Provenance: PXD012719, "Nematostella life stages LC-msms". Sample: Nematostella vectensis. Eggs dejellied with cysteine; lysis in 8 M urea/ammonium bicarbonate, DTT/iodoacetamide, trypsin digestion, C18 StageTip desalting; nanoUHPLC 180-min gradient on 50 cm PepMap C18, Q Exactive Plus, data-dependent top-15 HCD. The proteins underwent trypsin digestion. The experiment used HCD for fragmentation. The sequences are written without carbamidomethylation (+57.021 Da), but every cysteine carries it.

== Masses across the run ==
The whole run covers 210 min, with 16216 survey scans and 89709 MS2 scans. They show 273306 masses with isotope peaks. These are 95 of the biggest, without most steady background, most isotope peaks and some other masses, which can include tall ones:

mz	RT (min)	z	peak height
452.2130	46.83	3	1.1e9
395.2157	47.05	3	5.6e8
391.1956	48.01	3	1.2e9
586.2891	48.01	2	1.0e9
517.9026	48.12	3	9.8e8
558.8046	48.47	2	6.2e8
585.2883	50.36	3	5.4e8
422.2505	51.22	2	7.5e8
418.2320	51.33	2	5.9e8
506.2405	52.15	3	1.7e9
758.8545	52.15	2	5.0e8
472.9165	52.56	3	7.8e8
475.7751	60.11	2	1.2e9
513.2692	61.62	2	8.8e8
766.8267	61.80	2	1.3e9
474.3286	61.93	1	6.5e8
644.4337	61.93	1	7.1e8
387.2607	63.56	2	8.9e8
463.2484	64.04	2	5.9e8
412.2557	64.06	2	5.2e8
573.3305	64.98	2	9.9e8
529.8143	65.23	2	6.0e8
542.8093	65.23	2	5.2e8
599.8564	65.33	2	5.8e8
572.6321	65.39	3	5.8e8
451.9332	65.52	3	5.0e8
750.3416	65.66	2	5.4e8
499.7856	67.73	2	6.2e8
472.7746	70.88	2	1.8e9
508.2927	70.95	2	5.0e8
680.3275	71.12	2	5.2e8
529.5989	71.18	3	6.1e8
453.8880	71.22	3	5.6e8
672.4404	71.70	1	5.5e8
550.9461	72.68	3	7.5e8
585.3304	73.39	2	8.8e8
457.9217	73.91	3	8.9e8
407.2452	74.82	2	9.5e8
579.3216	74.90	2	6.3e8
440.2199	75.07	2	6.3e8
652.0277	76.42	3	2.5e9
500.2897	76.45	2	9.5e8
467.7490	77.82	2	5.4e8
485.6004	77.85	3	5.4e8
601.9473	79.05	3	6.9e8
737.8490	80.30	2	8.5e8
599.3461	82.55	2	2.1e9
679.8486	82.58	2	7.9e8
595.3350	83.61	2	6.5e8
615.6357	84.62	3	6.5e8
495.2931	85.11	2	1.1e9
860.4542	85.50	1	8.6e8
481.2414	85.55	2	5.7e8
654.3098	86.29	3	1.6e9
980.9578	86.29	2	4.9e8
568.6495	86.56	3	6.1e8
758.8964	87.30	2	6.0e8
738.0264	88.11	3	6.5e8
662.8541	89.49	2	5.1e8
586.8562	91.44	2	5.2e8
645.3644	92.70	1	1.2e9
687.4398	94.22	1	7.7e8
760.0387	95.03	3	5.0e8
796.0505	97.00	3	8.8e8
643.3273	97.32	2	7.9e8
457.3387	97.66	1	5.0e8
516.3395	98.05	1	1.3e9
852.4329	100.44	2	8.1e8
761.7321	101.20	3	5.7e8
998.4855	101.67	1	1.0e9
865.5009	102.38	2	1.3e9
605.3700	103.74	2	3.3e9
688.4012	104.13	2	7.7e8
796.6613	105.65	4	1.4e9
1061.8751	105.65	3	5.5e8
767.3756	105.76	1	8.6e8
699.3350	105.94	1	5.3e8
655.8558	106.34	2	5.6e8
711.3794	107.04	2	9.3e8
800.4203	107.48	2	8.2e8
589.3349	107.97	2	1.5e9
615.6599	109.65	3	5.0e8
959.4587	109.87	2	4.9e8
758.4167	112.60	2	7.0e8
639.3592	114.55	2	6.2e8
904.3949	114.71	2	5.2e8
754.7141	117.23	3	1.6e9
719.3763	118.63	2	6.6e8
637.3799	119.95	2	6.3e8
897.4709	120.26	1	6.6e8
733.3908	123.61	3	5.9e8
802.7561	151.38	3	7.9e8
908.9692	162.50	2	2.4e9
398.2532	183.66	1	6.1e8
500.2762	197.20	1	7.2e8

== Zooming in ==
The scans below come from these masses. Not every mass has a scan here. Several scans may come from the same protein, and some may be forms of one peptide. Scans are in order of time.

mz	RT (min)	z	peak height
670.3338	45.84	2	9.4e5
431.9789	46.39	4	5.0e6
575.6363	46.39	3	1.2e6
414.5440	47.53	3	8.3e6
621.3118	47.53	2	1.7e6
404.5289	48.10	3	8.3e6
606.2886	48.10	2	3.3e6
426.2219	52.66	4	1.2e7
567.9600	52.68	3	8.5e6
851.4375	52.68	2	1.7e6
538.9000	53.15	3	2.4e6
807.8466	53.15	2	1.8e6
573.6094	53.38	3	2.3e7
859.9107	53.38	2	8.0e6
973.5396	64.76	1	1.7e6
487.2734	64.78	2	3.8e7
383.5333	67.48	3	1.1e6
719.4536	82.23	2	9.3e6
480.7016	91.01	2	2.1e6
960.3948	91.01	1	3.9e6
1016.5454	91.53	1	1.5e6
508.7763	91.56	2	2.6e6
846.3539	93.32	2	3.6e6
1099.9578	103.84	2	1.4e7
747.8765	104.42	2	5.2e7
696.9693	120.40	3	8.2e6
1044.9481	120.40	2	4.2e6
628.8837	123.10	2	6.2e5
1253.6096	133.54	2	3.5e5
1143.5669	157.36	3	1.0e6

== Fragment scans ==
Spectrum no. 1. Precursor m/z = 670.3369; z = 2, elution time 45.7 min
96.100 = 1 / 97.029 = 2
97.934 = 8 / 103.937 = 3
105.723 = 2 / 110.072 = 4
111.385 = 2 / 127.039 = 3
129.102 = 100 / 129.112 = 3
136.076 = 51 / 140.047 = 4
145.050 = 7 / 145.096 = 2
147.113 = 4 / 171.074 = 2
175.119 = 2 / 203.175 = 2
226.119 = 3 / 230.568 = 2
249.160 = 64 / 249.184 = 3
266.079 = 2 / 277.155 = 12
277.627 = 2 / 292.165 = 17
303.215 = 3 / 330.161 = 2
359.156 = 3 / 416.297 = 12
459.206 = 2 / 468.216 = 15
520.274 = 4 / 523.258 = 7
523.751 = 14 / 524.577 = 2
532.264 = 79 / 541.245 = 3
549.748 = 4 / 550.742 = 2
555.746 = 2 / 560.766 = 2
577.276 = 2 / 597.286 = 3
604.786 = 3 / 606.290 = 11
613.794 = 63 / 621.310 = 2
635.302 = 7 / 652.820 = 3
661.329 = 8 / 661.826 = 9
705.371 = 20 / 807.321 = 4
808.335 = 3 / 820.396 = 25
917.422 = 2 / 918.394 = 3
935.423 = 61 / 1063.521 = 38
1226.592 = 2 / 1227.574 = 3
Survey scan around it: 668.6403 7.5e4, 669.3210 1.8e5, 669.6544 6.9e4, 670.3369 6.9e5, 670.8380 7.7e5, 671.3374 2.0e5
Annotation:
- y1 +K, 147.113
- y2 +R, 303.215
- y3 +L, 416.297
- y5 +CE, 705.371
- y6 +D, 820.396
- y7 +D, 935.423
- y7++, 468.216
- y8 +K, 1063.521
- y8++, 532.264
- y9 +Y, 1226.592
- y9++, 613.794
- b2 +IY, 277.155
- b4 +KD, 520.274
- b5 +D, 635.302
- b9++, 597.286
- y1-H2O, 129.102
- y7-H2O, 917.422
- y7-NH3, 918.394
- y7-H2O++, 459.206
- y8-H2O++, 523.258
- y8-NH3++, 523.751
- y9-H2O++, 604.786
- a2, 249.160
- p-H2O++, 661.329
- p-NH3++, 661.826
- internal YK, 292.165
- internal KDD, 359.156
- R immonium, 129.112
- Y immonium, 136.076
Best match: IYKDDCELRK
Certainty: near certain, 99%
Next best: none in contention
Protein: Kazal-like domain-containing protein (NEMVEDRAFT_v1g113718, A7SCV7)

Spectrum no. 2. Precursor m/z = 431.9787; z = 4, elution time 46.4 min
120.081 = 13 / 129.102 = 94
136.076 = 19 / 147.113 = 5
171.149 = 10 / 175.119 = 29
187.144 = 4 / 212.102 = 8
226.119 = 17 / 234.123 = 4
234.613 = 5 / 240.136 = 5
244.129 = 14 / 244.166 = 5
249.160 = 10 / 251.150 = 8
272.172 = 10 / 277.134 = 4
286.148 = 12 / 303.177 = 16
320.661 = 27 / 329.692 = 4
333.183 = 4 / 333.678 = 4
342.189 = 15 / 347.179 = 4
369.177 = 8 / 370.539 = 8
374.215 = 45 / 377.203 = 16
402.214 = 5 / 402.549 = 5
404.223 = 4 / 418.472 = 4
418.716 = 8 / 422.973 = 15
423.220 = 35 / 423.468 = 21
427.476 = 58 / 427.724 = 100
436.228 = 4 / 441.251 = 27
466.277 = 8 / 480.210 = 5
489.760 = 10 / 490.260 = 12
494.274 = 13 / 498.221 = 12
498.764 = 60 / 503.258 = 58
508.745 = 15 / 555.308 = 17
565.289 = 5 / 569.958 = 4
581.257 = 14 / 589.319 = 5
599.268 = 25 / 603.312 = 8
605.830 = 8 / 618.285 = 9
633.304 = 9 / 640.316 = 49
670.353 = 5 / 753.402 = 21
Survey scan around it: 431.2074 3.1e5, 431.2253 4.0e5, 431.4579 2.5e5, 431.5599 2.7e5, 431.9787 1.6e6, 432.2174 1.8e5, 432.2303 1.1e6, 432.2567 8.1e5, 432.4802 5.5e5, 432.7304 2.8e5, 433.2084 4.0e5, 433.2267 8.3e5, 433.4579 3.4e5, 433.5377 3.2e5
Annotation:
- y1 +R, 175.119
- y2 +Q, 303.177
- y3 +A, 374.215
- y4 +E, 503.258
- y5 +H, 640.316
- y5++, 320.661
- y6 +L, 753.402
- y6++, 377.203
- y7++ +K, 441.251
- y8++ +D, 498.764
- y9++ +L, 555.308
- y9+++, 370.539
- y10++ +T, 605.830
- y10+++, 404.223
- y11++ +E, 670.353
- y2-NH3, 286.148
- y8-H2O++, 489.760
- b3-NH3, 369.177
- b4-NH3, 498.221
- b5-NH3, 599.268
- b10-NH3++, 603.312
- p-H2O++++, 427.476
- p-NH3++++, 427.724
- internal DK, 244.129
- internal LH, 251.150
- internal DKLH, 494.274
- y8-H2O++ 13C, 490.260
Best match: QEKETLDKLHEAQR
Certainty: near certain, 99%
Next best: none in contention
Protein: Tropomyosin (NEMVEDRAFT_v1g184098, A7S0C0)

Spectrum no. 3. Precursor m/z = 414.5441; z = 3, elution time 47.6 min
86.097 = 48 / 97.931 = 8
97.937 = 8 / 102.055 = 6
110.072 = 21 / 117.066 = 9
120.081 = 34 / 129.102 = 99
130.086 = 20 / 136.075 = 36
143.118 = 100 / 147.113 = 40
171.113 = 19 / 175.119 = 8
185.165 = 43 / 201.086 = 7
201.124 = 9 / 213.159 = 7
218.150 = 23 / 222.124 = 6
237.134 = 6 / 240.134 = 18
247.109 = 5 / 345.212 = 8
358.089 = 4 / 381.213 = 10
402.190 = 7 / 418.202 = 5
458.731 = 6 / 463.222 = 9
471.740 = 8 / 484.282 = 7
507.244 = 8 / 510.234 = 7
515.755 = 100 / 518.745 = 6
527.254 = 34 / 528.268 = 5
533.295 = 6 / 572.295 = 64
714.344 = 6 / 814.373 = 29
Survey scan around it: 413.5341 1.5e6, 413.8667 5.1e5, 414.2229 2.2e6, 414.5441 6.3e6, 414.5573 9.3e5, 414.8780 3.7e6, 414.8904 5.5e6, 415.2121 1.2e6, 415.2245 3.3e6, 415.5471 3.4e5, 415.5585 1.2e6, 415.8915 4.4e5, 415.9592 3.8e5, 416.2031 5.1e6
Annotation:
- y1 +K, 147.113
- y2 +A, 218.150
- y3 +Y, 381.213
- y7, 814.373
- y8++ +K, 471.740
- b2 +AV, 171.113
- b7, 714.344
- y1-H2O, 129.102
- y1-NH3, 130.086
- y2-NH3, 201.124
- y8-NH3++, 463.222
- y9-H2O++, 527.254
- a2, 143.118
- E immonium, 102.055
- F immonium, 120.081
- Y immonium, 136.075
Best match: AVEKGDNFYAK
Certainty: near certain, 98%
Next best: none in contention
Protein: Tropomyosin (NEMVEDRAFT_v1g184098, A7S0C0)

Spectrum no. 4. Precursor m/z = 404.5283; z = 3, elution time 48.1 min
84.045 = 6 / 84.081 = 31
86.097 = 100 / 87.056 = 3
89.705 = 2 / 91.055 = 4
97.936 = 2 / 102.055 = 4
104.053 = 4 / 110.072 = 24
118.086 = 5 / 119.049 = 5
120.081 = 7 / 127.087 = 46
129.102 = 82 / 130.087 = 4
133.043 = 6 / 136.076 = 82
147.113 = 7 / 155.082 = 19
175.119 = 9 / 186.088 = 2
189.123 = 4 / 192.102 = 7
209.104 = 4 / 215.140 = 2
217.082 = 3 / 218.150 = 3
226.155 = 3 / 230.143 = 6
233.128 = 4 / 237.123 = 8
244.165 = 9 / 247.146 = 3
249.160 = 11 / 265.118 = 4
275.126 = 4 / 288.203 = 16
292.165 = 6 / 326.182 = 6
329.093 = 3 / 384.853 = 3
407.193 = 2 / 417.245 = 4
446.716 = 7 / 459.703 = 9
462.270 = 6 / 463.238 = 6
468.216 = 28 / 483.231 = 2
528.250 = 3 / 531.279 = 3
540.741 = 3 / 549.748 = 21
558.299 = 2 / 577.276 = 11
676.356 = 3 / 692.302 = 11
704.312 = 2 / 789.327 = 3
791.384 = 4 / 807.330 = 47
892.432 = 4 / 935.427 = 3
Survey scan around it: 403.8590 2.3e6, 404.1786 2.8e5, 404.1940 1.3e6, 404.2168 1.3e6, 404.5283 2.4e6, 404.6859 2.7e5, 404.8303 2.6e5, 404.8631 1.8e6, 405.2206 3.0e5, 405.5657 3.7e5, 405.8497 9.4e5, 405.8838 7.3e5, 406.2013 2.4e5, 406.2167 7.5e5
Relative to scan 1, the neutral mass is about 128.10 Da lighter. Shifted by that mass: scan 1's y2 to 175.119 (y1 here), y3 to 288.203 (y2 here), y5 to 577.276 (y4 here), y6 to 692.302 (y5 here), y7 to 807.330 (y6 here).
Annotation:
- y1 +R, 175.119
- y2 +L, 288.203
- y3 +E, 417.245
- y4 +C, 577.276
- y5 +D, 692.302
- y6 +D, 807.330
- y7 +K, 935.427
- y7++, 468.216
- y8++ +Y, 549.748
- y6-H2O, 789.327
- y7-NH3++, 459.703
- y8-H2O++, 540.741
- a2, 249.160
- internal YK, 292.165
- internal YKD, 407.193
- E-H2O immonium, 84.045
- K-NH3 immonium, 84.081
- L/I immonium, 86.097
- E immonium, 102.055
- C(cam) immonium, 133.043
- Y immonium, 136.076
Best match: IYKDDCELR
Certainty: near certain, 99%
Next best: none in contention
Protein: Kazal-like domain-containing protein (NEMVEDRAFT_v1g113718, A7SCV7)

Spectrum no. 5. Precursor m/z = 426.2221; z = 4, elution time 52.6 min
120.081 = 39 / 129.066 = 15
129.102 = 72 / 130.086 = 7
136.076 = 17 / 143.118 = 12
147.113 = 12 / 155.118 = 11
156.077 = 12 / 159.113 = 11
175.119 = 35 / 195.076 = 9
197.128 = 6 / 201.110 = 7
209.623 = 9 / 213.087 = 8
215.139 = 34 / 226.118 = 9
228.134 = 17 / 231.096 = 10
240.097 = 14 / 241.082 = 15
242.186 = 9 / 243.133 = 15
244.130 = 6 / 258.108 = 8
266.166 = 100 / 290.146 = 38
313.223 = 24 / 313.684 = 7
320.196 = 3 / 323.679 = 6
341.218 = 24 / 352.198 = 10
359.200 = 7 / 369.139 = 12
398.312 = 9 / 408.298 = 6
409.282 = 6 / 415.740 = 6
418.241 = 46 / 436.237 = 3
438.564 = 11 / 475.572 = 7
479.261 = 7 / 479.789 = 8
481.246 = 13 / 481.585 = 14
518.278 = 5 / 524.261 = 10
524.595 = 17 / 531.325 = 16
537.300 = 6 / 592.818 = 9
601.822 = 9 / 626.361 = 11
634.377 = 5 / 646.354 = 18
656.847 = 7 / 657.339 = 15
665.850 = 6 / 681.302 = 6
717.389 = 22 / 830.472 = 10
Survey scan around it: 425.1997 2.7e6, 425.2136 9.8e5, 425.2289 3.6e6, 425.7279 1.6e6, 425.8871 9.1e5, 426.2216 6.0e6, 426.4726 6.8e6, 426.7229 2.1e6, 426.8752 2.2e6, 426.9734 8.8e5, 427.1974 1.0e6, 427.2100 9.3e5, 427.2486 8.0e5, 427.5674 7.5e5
Annotation:
- y1 +R, 175.119
- y2 +D, 290.146
- y3 +K, 418.241
- y3++, 209.623
- y4 +L, 531.325
- y4++, 266.166
- y5 +D, 646.354
- y5++, 323.679
- y6 +A, 717.389
- y6++, 359.200
- y7 +L, 830.472
- y7++, 415.740
- y8++ +K, 479.789
- y8+++, 320.196
- y9++ +D, 537.300
- y10++ +E, 601.822
- y11++ +Q, 665.850
- b2 +LE, 243.133
- y3-NH3++, 201.110
- y10-H2O++, 592.818
- y11-H2O++, 656.847
- y11-NH3++, 657.339
- a2, 215.139
- internal EQ-H2O, 240.097
- internal KL, 242.186
- internal DK, 244.130
- internal EQ, 258.108
- internal KLA, 313.223
Best match: LEEQEDKLADLKDR
Certainty: near certain, 99%
Next best: none in contention
Protein: Tropomyosin (NEMVEDRAFT_v1g184098, A7S0C0)

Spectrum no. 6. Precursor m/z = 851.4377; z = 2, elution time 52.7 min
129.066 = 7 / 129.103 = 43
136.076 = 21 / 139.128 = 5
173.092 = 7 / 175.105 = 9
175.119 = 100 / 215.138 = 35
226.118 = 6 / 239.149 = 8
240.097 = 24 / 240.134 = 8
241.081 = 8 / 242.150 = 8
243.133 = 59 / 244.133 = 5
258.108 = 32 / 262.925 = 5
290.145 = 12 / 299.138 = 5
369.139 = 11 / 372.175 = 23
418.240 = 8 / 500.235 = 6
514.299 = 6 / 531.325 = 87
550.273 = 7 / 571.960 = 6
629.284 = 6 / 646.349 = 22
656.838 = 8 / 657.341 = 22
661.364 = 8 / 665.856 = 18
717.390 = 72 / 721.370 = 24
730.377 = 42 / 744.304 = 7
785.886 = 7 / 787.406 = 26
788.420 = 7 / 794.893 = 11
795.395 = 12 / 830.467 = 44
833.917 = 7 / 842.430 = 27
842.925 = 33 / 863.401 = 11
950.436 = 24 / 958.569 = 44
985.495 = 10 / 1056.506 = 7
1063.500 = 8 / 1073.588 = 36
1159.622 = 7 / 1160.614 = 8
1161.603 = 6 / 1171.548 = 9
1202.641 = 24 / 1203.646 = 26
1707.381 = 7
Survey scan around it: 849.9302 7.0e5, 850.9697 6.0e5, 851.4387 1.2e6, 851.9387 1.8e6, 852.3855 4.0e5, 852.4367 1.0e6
Same neutral mass as scan 5, in a different charge state and at about the same time. Shared peaks include that scan's y1, y2, y3, y4, y5, y6, y7 and y11++.
Annotation:
- y1 +R, 175.119
- y2 +D, 290.145
- y3 +K, 418.240
- y4 +L, 531.325
- y5 +D, 646.349
- y6 +A, 717.390
- y7 +L, 830.467
- y8 +K, 958.569
- y9 +D, 1073.588
- y10 +E, 1202.641
- y11++ +Q, 665.856
- y12++ +E, 730.377
- y13++ +E, 794.893
- b2 +LE, 243.133
- b3 +E, 372.175
- b4 +Q, 500.235
- b5 +E, 629.284
- b6 +D, 744.304
- b8 +KL, 985.495
- b9 +A, 1056.506
- b10 +D, 1171.548
- y4-NH3, 514.299
- y11-H2O++, 656.838
- y11-NH3++, 657.341
- y12-H2O++, 721.370
- y13-H2O++, 785.886
- a2, 215.138
- p-H2O++, 842.430
- p-NH3++, 842.925
- internal EQ-H2O, 240.097
- internal EQ, 258.108
- y13++ 13C, 795.395
- y10 13C, 1203.646
Best match: LEEQEDKLADLKDR
Certainty: near certain, 99%
Next best: none in contention
Protein: Tropomyosin (NEMVEDRAFT_v1g184098, A7S0C0)

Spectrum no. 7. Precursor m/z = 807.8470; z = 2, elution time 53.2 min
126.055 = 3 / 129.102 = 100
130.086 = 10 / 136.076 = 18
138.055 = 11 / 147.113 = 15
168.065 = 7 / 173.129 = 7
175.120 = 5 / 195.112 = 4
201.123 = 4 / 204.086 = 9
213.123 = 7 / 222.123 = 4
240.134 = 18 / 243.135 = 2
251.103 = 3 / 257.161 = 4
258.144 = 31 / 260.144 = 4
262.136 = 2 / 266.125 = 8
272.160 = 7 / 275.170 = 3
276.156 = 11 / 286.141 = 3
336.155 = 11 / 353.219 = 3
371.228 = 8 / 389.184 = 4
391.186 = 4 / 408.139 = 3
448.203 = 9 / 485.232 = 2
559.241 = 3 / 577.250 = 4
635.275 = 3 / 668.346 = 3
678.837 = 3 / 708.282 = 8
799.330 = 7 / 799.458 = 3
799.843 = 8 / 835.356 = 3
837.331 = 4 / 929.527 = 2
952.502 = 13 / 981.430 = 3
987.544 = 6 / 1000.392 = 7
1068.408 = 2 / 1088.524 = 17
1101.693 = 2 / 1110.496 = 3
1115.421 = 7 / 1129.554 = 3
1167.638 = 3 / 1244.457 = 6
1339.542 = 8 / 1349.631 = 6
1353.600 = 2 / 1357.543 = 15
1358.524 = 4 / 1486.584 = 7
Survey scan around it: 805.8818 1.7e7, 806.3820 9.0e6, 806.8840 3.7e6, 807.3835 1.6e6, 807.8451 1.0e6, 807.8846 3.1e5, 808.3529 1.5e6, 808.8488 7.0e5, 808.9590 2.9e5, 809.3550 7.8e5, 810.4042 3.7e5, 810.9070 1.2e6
Annotation:
- y1 +K, 147.113
- y2 +E, 276.156
- y3 +D, 391.186
- y4 +G, 448.203
- y5 +E, 577.250
- y6 +M, 708.282
- y7 +E, 837.331
- y8 +Y, 1000.392
- y9 +D, 1115.421
- y10 +E, 1244.457
- y11 +L, 1357.543
- y12 +E, 1486.584
- b2 +KE, 258.144
- b3 +L, 371.228
- b11, 1339.542
- y1-H2O, 129.102
- y1-NH3, 130.086
- y5-H2O, 559.241
- b2-H2O, 240.134
- b3-H2O, 353.219
- p-NH3++, 799.330
- internal EDY, 408.139
- Y immonium, 136.076
Best match: KELEDYEMEGDEK
Certainty: near certain, 99%
Next best: none in contention
Protein: Tropomyosin (NEMVEDRAFT_v1g184098, A7S0C0)

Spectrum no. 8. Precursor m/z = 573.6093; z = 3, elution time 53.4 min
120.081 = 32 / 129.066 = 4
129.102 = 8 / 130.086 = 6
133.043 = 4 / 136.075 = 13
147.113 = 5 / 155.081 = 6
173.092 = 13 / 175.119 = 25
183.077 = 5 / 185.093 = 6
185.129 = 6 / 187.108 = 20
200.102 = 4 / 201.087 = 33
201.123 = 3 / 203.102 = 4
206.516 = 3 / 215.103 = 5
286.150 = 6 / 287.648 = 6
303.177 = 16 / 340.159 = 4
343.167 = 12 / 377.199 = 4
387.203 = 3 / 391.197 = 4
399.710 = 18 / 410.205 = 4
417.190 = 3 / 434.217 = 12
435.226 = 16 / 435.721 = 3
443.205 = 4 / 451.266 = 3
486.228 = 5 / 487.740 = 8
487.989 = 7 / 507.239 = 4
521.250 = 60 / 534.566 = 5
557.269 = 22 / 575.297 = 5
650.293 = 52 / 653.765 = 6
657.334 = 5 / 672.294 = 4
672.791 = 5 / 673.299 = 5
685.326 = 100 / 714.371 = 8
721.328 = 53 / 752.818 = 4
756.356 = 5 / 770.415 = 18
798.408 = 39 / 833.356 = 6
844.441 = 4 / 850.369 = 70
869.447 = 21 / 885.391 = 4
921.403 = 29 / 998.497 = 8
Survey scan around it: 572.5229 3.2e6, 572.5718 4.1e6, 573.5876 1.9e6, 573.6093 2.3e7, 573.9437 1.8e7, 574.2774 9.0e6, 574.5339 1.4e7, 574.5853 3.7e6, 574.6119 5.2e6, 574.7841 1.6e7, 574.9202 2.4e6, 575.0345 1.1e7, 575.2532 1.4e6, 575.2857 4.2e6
Annotation:
- y1 +R, 175.119
- y2 +Q, 303.177
- y3 +M, 434.217
- y4 +S, 521.250
- y5 +E, 650.293
- y6 +A, 721.328
- y7 +E, 850.369
- y8 +A, 921.403
- b4, 486.228
- b5 +A, 557.269
- b6 +Q, 685.326
- b6++, 343.167
- b7 +L, 798.408
- b7++, 399.710
- b8 +A, 869.447
- b8++, 435.226
- b9 +E, 998.497
- y2-NH3, 286.150
- y3-NH3, 417.190
- y7-NH3, 833.356
- y12-NH3++, 673.299
- b3-NH3, 340.159
- b7-NH3++, 391.197
- a6, 657.334
- a7, 770.415
- internal EA-CO, 173.092
- internal EA-H2O, 183.077
- internal LA, 185.129
- internal AQ, 200.102
- internal EA, 201.087
Best match: AREEAQLAEAESMQR
Certainty: near certain, 99%
Next best: none in contention
Protein: Tropomyosin (NEMVEDRAFT_v1g184098, A7S0C0)

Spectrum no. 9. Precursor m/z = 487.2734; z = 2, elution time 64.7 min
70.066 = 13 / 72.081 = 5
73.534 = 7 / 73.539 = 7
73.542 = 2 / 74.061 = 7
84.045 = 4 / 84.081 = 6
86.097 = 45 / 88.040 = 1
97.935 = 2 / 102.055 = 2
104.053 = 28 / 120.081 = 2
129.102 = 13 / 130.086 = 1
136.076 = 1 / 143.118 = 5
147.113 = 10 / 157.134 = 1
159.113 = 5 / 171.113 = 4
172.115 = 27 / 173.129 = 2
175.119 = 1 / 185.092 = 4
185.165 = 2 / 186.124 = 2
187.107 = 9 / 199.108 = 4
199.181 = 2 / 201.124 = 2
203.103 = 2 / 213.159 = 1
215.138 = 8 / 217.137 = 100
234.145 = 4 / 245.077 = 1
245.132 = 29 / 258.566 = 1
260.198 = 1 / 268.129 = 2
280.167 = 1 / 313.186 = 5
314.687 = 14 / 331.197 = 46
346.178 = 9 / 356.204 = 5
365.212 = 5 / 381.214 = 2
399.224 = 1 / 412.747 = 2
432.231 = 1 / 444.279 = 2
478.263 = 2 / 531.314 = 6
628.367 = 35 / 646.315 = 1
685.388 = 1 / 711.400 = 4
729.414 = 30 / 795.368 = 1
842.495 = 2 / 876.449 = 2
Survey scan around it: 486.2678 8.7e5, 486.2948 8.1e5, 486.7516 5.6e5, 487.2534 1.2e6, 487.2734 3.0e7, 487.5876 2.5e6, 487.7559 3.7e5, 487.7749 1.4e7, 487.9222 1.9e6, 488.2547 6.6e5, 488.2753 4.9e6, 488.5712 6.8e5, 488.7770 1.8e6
Annotation:
- y1 +K, 147.113
- y2 +S, 234.145
- y3 +P, 331.197
- y4 +L, 444.279
- y5 +S, 531.314
- y6 +P, 628.367
- y6++, 314.687
- y7 +T, 729.414
- y7++, 365.212
- y8 +I, 842.495
- b2 +MI, 245.132
- b3 +T, 346.178
- y1-H2O, 129.102
- y1-NH3, 130.086
- y3-H2O, 313.186
- y7-H2O, 711.400
- y7-H2O++, 356.204
- y8-H2O++, 412.747
- a2, 217.137
- p-H2O++, 478.263
- internal TP-CO, 171.113
- internal SL-CO, 173.129
- internal PS, 185.092
- internal TP, 199.108
- internal SL, 201.124
- internal IT, 215.138
- internal ITPS, 399.224
- P immonium, 70.066
- T immonium, 74.061
- K-NH3 immonium, 84.081
- L/I immonium, 86.097
- M immonium, 104.053
Best match: MITPSLPSK
Certainty: near certain, 99%
Next best: none in contention
Protein: Kazal-like domain-containing protein (NEMVEDRAFT_v1g113718, A7SCV7)

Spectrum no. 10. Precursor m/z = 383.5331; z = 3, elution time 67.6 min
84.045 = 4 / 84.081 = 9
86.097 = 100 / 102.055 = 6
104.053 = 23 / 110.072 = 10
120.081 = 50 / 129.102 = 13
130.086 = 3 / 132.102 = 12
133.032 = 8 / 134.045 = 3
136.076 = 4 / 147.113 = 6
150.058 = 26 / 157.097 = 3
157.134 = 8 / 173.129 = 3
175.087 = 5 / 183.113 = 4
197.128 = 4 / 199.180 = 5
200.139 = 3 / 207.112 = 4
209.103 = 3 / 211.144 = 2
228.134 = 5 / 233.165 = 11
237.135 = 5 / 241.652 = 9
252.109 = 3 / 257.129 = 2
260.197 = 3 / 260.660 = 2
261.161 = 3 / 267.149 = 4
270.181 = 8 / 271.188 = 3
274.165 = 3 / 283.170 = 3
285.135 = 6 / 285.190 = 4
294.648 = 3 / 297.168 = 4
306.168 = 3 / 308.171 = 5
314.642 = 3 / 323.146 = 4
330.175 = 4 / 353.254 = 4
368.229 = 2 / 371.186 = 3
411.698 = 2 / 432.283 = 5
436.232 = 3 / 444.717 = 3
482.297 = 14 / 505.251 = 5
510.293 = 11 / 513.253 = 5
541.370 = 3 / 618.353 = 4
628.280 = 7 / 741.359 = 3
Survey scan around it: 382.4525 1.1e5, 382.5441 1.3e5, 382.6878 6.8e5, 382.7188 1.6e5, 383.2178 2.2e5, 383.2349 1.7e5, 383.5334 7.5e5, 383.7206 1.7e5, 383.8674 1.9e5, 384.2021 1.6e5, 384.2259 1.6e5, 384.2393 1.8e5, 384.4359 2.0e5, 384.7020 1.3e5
Annotation:
- y4, 513.253
- y4++, 257.129
- y5 +D, 628.280
- y5++, 314.642
- y6 +I, 741.359
- y6++, 371.186
- y7++ +F, 444.717
- b2 +LF, 261.161
- a2, 233.165
- internal HN, 252.109
- L/I immonium, 86.097
- H immonium, 110.072
- F immonium, 120.081
Best match: LFFIDHNSR
Certainty: near certain, 98%
Next best: none in contention
Protein: HECT-type E3 ubiquitin transferase (NEMVEDRAFT_v1g161803, A7RR93)

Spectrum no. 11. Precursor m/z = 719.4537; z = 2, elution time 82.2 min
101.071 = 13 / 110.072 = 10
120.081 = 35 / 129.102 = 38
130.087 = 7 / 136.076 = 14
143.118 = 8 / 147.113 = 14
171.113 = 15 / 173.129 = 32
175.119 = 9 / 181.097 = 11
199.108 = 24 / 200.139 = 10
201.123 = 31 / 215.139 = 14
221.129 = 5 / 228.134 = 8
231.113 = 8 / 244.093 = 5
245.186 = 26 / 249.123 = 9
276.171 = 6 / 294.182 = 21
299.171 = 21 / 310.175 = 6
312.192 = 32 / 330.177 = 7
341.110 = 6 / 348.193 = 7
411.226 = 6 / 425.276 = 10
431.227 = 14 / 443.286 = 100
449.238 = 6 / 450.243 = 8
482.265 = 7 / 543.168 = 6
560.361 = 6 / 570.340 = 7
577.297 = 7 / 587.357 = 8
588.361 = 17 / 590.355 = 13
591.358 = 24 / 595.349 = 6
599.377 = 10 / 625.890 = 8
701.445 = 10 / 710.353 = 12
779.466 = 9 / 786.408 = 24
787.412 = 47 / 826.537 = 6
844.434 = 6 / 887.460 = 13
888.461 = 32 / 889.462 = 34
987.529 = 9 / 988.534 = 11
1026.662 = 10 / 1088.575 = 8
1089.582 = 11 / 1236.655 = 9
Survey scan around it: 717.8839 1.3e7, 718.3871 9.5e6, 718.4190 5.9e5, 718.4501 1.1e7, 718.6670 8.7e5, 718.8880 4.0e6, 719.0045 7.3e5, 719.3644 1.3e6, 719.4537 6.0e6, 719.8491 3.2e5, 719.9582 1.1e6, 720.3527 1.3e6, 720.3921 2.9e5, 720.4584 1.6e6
Annotation:
- y1 +K, 147.113
- y5, 599.377
- y7 +VK, 826.537
- y9 +SI, 1026.662
- b2 +AV, 171.113
- b3 +Q, 299.171
- y1-H2O, 129.102
- y1-NH3, 130.087
- y11-NH3++, 625.890
- b5-NH3, 482.265
- b6-NH3, 595.349
- a2, 143.118
- Q immonium, 101.071
Best match: AVQLSIVKPEILK
Certainty: very likely, 90%
Next best: none in contention
Protein: HECT-type E3 ubiquitin transferase (NEMVEDRAFT_v1g161803, A7RR93)
Looks chimeric with: SIFTVTPGSEQIR [z=2] - y1 175.119, b2 201.123, b3 348.193, b4 449.238, y7 786.408, y8 887.460

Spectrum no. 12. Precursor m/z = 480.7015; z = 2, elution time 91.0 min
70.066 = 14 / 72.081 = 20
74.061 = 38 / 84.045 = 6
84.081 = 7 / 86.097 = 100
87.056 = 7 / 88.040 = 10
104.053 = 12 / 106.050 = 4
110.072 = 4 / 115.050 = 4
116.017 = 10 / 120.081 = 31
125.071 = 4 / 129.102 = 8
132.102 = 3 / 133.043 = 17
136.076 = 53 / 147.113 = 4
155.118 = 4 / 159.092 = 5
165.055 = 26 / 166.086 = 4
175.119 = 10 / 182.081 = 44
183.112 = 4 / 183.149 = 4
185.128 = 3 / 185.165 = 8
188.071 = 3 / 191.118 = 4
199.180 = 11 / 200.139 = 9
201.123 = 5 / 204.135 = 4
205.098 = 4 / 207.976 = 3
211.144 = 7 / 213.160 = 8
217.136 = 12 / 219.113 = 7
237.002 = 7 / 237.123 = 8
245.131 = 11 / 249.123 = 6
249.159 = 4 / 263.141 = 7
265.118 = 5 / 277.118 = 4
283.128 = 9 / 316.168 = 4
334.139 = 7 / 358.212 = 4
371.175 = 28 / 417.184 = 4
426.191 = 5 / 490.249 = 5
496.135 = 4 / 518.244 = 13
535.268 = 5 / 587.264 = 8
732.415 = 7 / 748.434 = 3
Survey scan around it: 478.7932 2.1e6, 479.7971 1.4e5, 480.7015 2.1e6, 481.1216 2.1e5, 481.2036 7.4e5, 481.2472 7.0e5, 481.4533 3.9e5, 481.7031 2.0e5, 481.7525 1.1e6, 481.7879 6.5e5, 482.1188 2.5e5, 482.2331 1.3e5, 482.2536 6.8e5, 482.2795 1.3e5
Annotation:
- y1 +Y, 182.081
- y2 +T, 283.128
- b3 +CPI, 371.175
- b4 +F, 518.244
- y2-H2O, 265.118
- a1, 133.043
- a4, 490.249
- internal PI-CO, 183.149
- internal PI, 211.144
- internal PIF, 358.212
- P immonium, 70.066
- T immonium, 74.061
- L/I immonium, 86.097
- F immonium, 120.081
- Y immonium, 136.076
Best match: CPIFCTY
Certainty: very likely, 85%
Next best: another sequence or form [long shot, 15%]
Protein: Kazal-like domain-containing protein (NEMVEDRAFT_v1g113718, A7SCV7)

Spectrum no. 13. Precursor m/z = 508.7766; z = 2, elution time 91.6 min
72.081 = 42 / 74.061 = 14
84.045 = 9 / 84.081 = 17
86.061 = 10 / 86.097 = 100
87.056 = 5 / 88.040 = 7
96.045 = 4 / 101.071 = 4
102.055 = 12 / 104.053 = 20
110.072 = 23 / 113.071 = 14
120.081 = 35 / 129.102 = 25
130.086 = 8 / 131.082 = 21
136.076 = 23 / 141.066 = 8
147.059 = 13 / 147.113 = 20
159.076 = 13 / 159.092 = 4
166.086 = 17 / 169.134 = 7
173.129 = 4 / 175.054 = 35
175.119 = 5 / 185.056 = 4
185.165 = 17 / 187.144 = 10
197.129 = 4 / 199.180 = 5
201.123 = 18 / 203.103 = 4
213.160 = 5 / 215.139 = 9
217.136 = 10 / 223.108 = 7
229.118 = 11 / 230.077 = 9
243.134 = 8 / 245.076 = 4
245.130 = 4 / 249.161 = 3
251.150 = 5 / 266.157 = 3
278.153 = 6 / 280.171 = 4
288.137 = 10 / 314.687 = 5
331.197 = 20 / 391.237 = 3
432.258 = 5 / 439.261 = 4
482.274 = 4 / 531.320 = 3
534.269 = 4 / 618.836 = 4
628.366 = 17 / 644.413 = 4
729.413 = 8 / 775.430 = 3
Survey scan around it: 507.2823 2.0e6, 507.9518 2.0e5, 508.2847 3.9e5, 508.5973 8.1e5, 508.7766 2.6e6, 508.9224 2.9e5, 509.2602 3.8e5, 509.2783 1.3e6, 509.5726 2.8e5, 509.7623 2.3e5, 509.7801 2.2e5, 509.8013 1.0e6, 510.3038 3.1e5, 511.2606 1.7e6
Compared with scan 9, the neutral mass is about 43.01 Da heavier. The peaks in common include that scan's y1, y3, y6, y6++ and y7. Shifted by that mass: that scan's b2 to 288.137.
Annotation:
- y1 +K, 147.113
- y3 +PS, 331.197
- y5++ +SL, 266.157
- y6 +P, 628.366
- y6++, 314.687
- y7 +T, 729.413
- b1 +[Carbamyl]-M, 175.054
- b2 +I, 288.137
- y1-H2O, 129.102
- y1-NH3, 130.086
- a1, 147.059
- T immonium, 74.061
- K-NH3 immonium, 84.081
- L/I immonium, 86.097
- M immonium, 104.053
Best match: [Carbamyl]-MITPSLPSK
Certainty: very likely, 90%
Next best: none in contention
Protein: Kazal-like domain-containing protein (NEMVEDRAFT_v1g113718, A7SCV7)

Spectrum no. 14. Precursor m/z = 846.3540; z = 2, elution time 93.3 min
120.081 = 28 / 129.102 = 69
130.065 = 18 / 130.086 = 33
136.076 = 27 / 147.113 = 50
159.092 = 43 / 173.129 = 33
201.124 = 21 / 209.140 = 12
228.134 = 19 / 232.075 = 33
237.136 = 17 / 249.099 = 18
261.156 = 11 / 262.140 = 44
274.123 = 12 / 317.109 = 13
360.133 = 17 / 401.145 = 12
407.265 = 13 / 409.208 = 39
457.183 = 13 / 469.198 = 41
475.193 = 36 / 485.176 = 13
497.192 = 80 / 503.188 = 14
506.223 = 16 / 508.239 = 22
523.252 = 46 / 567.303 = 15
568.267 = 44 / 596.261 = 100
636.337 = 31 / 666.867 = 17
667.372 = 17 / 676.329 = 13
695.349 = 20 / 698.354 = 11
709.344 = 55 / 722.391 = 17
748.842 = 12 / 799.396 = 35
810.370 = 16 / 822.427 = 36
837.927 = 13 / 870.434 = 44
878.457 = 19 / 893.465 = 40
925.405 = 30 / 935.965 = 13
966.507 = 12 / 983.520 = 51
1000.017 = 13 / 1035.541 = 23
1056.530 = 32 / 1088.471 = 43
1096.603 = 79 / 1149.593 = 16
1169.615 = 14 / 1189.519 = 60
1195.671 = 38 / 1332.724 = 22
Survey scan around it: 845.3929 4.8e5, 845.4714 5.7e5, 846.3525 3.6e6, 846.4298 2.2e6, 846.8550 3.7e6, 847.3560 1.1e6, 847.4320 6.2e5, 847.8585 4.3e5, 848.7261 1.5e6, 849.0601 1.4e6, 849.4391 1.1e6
Annotation:
- y1 +K, 147.113
- y3 +FL, 407.265
- y7, 925.405
- y8 +Y, 1088.471
- y9 +T, 1189.519
- b4, 317.109
- b5 +W, 503.188
- y1-H2O, 129.102
- y1-NH3, 130.086
- b5-H2O, 485.176
- a5, 475.193
- F immonium, 120.081
- Y immonium, 136.076
- W immonium, 159.092
Best match: GSDGWTYDNECFLK
Certainty: near certain, 99%
Next best: none in contention
Protein: Kazal-like domain-containing protein (NEMVEDRAFT_v1g113718, A7SCV7)

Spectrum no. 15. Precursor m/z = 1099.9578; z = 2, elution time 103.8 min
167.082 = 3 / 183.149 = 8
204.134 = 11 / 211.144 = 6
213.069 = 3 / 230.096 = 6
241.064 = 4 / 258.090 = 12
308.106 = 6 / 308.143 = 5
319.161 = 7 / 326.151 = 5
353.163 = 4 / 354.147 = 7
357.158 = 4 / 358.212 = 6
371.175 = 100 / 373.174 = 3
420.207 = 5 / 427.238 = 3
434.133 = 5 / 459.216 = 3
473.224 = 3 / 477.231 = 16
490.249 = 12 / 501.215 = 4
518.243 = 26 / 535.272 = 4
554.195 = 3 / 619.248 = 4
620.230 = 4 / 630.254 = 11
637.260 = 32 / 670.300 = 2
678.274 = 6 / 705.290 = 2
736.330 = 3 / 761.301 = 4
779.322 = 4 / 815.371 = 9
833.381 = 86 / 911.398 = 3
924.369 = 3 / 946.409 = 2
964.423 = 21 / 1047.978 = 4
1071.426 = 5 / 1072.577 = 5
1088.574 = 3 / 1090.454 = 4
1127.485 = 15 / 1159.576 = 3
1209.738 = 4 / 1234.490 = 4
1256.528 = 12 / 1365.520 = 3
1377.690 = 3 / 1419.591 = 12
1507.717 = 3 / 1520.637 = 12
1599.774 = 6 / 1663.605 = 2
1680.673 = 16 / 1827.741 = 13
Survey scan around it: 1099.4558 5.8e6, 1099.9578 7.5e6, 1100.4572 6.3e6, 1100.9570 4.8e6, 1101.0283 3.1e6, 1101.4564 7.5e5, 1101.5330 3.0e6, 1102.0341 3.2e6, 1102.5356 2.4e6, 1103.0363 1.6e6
Annotation:
- y2 +GK, 204.134
- y3 +D, 319.161
- y4 +T, 420.207
- y5 +G, 477.231
- y6 +C, 637.260
- y7 +V, 736.330
- y8 +P, 833.381
- y9 +M, 964.423
- y10 +Y, 1127.485
- y11 +E, 1256.528
- y12 +Y, 1419.591
- y13 +T, 1520.637
- y14 +C, 1680.673
- y15 +F, 1827.741
- b2 +CP, 258.090
- b3 +I, 371.175
- b4 +F, 518.243
- b5 +C, 678.274
- b6 +T, 779.322
- b8 +YE, 1071.426
- b9 +Y, 1234.490
- b10 +M, 1365.520
- y5-H2O, 459.216
- y6-H2O, 619.248
- y6-NH3, 620.230
- y8-H2O, 815.371
- y9-H2O, 946.409
- b3-H2O, 353.163
- b7-H2O, 924.369
- a2, 230.096
- a4, 490.249
- p-H2O++, 1090.454
- internal PI-CO, 183.149
- internal PI, 211.144
- internal FC, 308.106
- internal PVC, 357.158
- internal PIF, 358.212
- internal CGTD, 434.133
- internal CTYE, 554.195
- internal PVCGTD, 630.254
Best match: CPIFCTYEYMPVCGTDGK as its M+1 isotope
Certainty: near certain, 99%
Next best: none in contention
Protein: Kazal-like domain-containing protein (NEMVEDRAFT_v1g113718, A7SCV7)

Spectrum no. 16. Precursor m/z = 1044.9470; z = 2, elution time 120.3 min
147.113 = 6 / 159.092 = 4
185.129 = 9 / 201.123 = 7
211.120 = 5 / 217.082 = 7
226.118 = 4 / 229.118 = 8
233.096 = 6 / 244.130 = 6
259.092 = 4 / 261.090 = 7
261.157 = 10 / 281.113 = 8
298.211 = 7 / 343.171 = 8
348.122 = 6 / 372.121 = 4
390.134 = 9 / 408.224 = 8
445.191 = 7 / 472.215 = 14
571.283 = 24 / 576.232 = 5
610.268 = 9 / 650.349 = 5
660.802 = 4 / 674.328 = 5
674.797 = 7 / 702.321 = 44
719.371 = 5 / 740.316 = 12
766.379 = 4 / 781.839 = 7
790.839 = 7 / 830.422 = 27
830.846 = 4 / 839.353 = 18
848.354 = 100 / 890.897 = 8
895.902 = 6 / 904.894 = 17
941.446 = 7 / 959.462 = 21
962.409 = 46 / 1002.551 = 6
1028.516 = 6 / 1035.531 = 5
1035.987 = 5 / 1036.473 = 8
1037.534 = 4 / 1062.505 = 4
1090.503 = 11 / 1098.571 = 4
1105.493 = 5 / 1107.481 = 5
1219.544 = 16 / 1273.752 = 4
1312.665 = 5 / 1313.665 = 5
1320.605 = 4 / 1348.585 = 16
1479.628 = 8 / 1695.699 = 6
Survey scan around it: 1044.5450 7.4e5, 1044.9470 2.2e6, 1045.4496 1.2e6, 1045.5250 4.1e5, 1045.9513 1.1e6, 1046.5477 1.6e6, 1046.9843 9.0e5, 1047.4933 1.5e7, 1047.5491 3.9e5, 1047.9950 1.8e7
Annotation:
- y2 +DF, 281.113
- y5 +TDI, 610.268
- b3 +ARD, 343.171
- b4 +E, 472.215
- b5 +V, 571.283
- b6 +M, 702.321
- b7 +K, 830.422
- b8 +E, 959.462
- b9 +M, 1090.503
- b10 +E, 1219.544
- b11 +E, 1348.585
- b11++, 674.797
- b12 +M, 1479.628
- b12++, 740.316
- b13++ +T, 790.839
- b14 +D, 1695.699
- b14++, 848.354
- b15++ +I, 904.894
- b16++ +D, 962.409
- b2-NH3, 211.120
- b8-H2O, 941.446
- b13-H2O++, 781.839
- b14-H2O++, 839.353
- a6, 674.328
- a9, 1062.505
- internal EV-CO, 201.123
- internal TD, 217.082
- internal EV, 229.118
- internal MT, 233.096
- internal EE, 259.092
- internal EM, 261.090
- internal MTD, 348.122
- internal EME-H2O, 372.121
- internal EME, 390.134
- internal TDID, 445.191
Best match: ARDEVMKEMEEMTDIDF
Certainty: near certain, 99%
Next best: none in contention
Protein: Tropomyosin (NEMVEDRAFT_v1g184098, A7S0C0)

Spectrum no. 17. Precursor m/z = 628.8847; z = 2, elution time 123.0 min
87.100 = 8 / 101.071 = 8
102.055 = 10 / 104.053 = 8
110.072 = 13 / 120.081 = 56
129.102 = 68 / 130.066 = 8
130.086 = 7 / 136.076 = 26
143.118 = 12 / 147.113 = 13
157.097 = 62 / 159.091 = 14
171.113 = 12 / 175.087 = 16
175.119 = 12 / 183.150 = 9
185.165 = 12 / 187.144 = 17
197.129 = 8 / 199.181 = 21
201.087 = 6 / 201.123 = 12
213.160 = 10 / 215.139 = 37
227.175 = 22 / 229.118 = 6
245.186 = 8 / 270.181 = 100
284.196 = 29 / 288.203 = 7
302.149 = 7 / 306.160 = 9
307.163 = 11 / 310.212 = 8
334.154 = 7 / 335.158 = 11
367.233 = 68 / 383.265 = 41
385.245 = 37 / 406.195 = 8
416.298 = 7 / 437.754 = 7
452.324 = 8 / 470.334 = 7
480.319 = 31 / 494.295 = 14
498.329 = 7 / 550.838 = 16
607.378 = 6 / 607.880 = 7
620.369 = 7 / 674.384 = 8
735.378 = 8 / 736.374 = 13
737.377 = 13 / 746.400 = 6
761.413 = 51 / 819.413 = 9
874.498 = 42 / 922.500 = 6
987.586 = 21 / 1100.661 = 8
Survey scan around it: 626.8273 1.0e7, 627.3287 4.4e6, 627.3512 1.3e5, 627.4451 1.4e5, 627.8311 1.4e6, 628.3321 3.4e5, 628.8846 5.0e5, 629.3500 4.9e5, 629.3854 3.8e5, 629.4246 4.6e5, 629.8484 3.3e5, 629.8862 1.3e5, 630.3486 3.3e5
Annotation:
- y1 +K, 147.113
- y3 +LR, 416.298
- y5 +EE, 674.384
- y6 +S, 761.413
- y7 +L, 874.498
- y7++, 437.754
- y8 +L, 987.586
- y8++, 494.295
- y9 +L, 1100.661
- y9++, 550.838
- b1 +[Carbamyl]-I, 157.097
- b2 +L, 270.181
- b3 +L, 383.265
- y1-NH3, 130.086
- a1, 129.102
- p-NH3++, 620.369
- internal LL-CO, 199.181
- internal LS, 201.123
- internal LL, 227.175
- E immonium, 102.055
Best match: [Carbamyl]-ILLLSEELRK
Certainty: very likely, 85%
Next best: another sequence or form [long shot, 15%]
Protein: Tropomyosin (NEMVEDRAFT_v1g184098, A7S0C0)

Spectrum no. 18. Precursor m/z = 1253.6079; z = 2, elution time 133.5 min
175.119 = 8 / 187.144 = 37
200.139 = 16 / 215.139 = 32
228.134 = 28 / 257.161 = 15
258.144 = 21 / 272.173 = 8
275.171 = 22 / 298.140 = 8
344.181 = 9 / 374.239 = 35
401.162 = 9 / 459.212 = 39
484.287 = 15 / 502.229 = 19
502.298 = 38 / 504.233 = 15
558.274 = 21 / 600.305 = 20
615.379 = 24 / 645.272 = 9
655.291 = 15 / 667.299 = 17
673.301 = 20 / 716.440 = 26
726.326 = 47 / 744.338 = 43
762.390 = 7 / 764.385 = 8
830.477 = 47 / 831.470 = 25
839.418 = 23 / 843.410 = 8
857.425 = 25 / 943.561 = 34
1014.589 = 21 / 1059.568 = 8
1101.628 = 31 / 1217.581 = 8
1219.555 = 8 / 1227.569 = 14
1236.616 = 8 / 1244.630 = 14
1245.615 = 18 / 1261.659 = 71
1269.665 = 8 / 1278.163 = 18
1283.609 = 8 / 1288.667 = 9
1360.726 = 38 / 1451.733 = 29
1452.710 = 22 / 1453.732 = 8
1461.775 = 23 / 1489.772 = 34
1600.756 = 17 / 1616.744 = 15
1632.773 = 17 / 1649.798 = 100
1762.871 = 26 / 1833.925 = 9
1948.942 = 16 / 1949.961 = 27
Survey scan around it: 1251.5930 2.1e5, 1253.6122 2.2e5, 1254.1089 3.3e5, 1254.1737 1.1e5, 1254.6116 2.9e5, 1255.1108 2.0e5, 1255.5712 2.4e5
Annotation:
- y2 +QK, 275.171
- y3 +V, 374.239
- y4 +Q, 502.298
- y5 +L, 615.379
- y6 +T, 716.440
- y7 +N, 830.477
- y8 +L, 943.561
- y9 +A, 1014.589
- y10 +S, 1101.628
- y11 +C, 1261.659
- y12 +V, 1360.726
- y13 +E, 1489.772
- y14 +C, 1649.798
- y15 +I, 1762.871
- y16 +A, 1833.925
- y17 +D, 1948.942
- b2 +TL, 215.139
- b3 +E, 344.181
- b4 +D, 459.212
- b5 +V, 558.274
- b6 +D, 673.301
- b7 +A, 744.338
- b8 +I, 857.425
- y2-H2O, 257.161
- y2-NH3, 258.144
- y4-H2O, 484.287
- y14-NH3, 1632.773
- b6-H2O, 655.291
- b7-H2O, 726.326
- b8-H2O, 839.418
- b11-H2O, 1227.569
- a2, 187.144
- internal LN-CO, 200.139
- internal LN, 228.134
- internal ICEV, 502.229
- y17 13C, 1949.961
Best match: TLEDVDAICEVCSALNTLQVQK
Certainty: near certain, 99%
Next best: none in contention
Protein: Dilute domain-containing protein (NEMVEDRAFT_v1g110189, A7S9P4)

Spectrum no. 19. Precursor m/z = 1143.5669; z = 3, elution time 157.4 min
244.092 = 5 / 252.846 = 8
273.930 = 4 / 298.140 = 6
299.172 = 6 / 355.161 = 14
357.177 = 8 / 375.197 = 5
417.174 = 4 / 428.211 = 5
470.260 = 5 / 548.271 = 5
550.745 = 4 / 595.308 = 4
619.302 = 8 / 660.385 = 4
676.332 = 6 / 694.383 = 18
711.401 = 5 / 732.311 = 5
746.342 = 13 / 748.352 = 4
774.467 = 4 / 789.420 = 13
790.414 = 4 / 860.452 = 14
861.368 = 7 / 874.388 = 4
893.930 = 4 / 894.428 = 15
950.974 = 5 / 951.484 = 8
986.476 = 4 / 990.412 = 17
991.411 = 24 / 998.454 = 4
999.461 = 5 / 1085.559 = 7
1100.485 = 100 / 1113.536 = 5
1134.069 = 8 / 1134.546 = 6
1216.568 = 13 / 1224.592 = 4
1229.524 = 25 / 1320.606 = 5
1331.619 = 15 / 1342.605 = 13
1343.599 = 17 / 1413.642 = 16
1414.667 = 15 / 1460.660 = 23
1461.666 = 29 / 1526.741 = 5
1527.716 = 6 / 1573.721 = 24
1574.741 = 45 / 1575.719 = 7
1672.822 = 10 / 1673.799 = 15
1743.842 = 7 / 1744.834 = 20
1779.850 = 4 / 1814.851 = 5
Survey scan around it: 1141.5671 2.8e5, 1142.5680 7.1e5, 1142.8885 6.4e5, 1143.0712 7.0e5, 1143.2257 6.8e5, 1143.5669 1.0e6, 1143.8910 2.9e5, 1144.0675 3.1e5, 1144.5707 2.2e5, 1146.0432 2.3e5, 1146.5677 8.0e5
Annotation:
- y5, 732.311
- y7 +AA, 874.388
- y9 +PE, 1100.485
- y9++, 550.745
- y10 +E, 1229.524
- y11 +L, 1342.605
- y12 +A, 1413.642
- y13 +I, 1526.741
- b5, 548.271
- b6 +A, 619.302
- b7 +G, 676.332
- b8 +L, 789.420
- b9 +A, 860.452
- b4-H2O, 417.174
- b15-H2O, 1527.716
- internal PEA, 298.140
- internal PEQ, 355.161
- y11 13C, 1343.599
Best match: EAAYIAGLASQEDPEQLLIALEPEAASFYCR as its M+3 isotope
Certainty: very likely, 85%
Next best: another sequence or form [long shot, 15%]
Protein: Heat shock 70 kDa protein 12A (NEMVEDRAFT_v1g241559, A7RYG6)

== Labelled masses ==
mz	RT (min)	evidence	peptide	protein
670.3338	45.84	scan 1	IYKDDCELRK	Kazal-like domain-containing protein (A7SCV7)
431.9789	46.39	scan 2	QEKETLDKLHEAQR	Tropomyosin (A7S0C0)
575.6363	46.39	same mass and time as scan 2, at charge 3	QEKETLDKLHEAQR	Tropomyosin (A7S0C0)
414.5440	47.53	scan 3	AVEKGDNFYAK	Tropomyosin (A7S0C0)
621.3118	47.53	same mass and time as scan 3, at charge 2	AVEKGDNFYAK	Tropomyosin (A7S0C0)
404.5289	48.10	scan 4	IYKDDCELR	Kazal-like domain-containing protein (A7SCV7)
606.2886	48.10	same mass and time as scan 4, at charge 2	IYKDDCELR	Kazal-like domain-containing protein (A7SCV7)
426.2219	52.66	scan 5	LEEQEDKLADLKDR	Tropomyosin (A7S0C0)
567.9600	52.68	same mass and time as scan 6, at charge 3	LEEQEDKLADLKDR	Tropomyosin (A7S0C0)
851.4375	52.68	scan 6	LEEQEDKLADLKDR	Tropomyosin (A7S0C0)
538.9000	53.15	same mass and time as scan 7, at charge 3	KELEDYEMEGDEK	Tropomyosin (A7S0C0)
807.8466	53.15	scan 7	KELEDYEMEGDEK	Tropomyosin (A7S0C0)
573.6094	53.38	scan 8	AREEAQLAEAESMQR	Tropomyosin (A7S0C0)
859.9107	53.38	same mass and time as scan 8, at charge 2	AREEAQLAEAESMQR	Tropomyosin (A7S0C0)
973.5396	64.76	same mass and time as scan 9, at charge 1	MITPSLPSK	Kazal-like domain-containing protein (A7SCV7)
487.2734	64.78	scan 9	MITPSLPSK	Kazal-like domain-containing protein (A7SCV7)
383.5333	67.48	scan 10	LFFIDHNSR	HECT-type E3 ubiquitin transferase (A7RR93)
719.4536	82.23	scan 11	AVQLSIVKPEILK	HECT-type E3 ubiquitin transferase (A7RR93)
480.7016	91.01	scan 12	CPIFCTY	Kazal-like domain-containing protein (A7SCV7)
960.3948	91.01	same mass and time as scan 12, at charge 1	CPIFCTY	Kazal-like domain-containing protein (A7SCV7)
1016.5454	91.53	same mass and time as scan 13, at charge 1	[Carbamyl]-MITPSLPSK	Kazal-like domain-containing protein (A7SCV7)
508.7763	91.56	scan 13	[Carbamyl]-MITPSLPSK	Kazal-like domain-containing protein (A7SCV7)
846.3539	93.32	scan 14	GSDGWTYDNECFLK	Kazal-like domain-containing protein (A7SCV7)
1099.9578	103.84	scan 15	CPIFCTYEYMPVCGTDGK as its M+1 isotope	Kazal-like domain-containing protein (A7SCV7)
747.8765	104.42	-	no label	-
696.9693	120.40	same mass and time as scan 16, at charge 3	ARDEVMKEMEEMTDIDF	Tropomyosin (A7S0C0)
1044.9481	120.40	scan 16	ARDEVMKEMEEMTDIDF	Tropomyosin (A7S0C0)
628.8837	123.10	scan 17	[Carbamyl]-ILLLSEELRK	Tropomyosin (A7S0C0)
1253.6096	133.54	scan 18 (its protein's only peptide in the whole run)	TLEDVDAICEVCSALNTLQVQK	Dilute domain-containing protein (A7S9P4) (rests on one peptide)
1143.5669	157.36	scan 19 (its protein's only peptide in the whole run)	EAAYIAGLASQEDPEQLLIALEPEAASFYCR as its M+3 isotope	Heat shock 70 kDa protein 12A (A7RYG6) (rests on one peptide)

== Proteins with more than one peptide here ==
- Scans 1, 4, 9, 12, 13, 14 and 15: 6 peptides of Kazal-like domain-containing protein (NEMVEDRAFT_v1g113718, A7SCV7). These scans cover residues 1-18, 93-101, 176-185 and 273-286 of its 312 residues.
- Scans 2, 3, 5, 6, 7, 8, 16 and 17: 7 peptides of Tropomyosin (NEMVEDRAFT_v1g184098, A7S0C0). These scans cover residues 36-50, 52-61, 66-79, 88-100, 114-127, 139-149 and 226-242 of its 242 residues.
- Scans 10 and 11: 2 peptides of HECT-type E3 ubiquitin transferase (NEMVEDRAFT_v1g161803, A7RR93). These scans cover residues 523-531 and 647-659 of its 989 residues.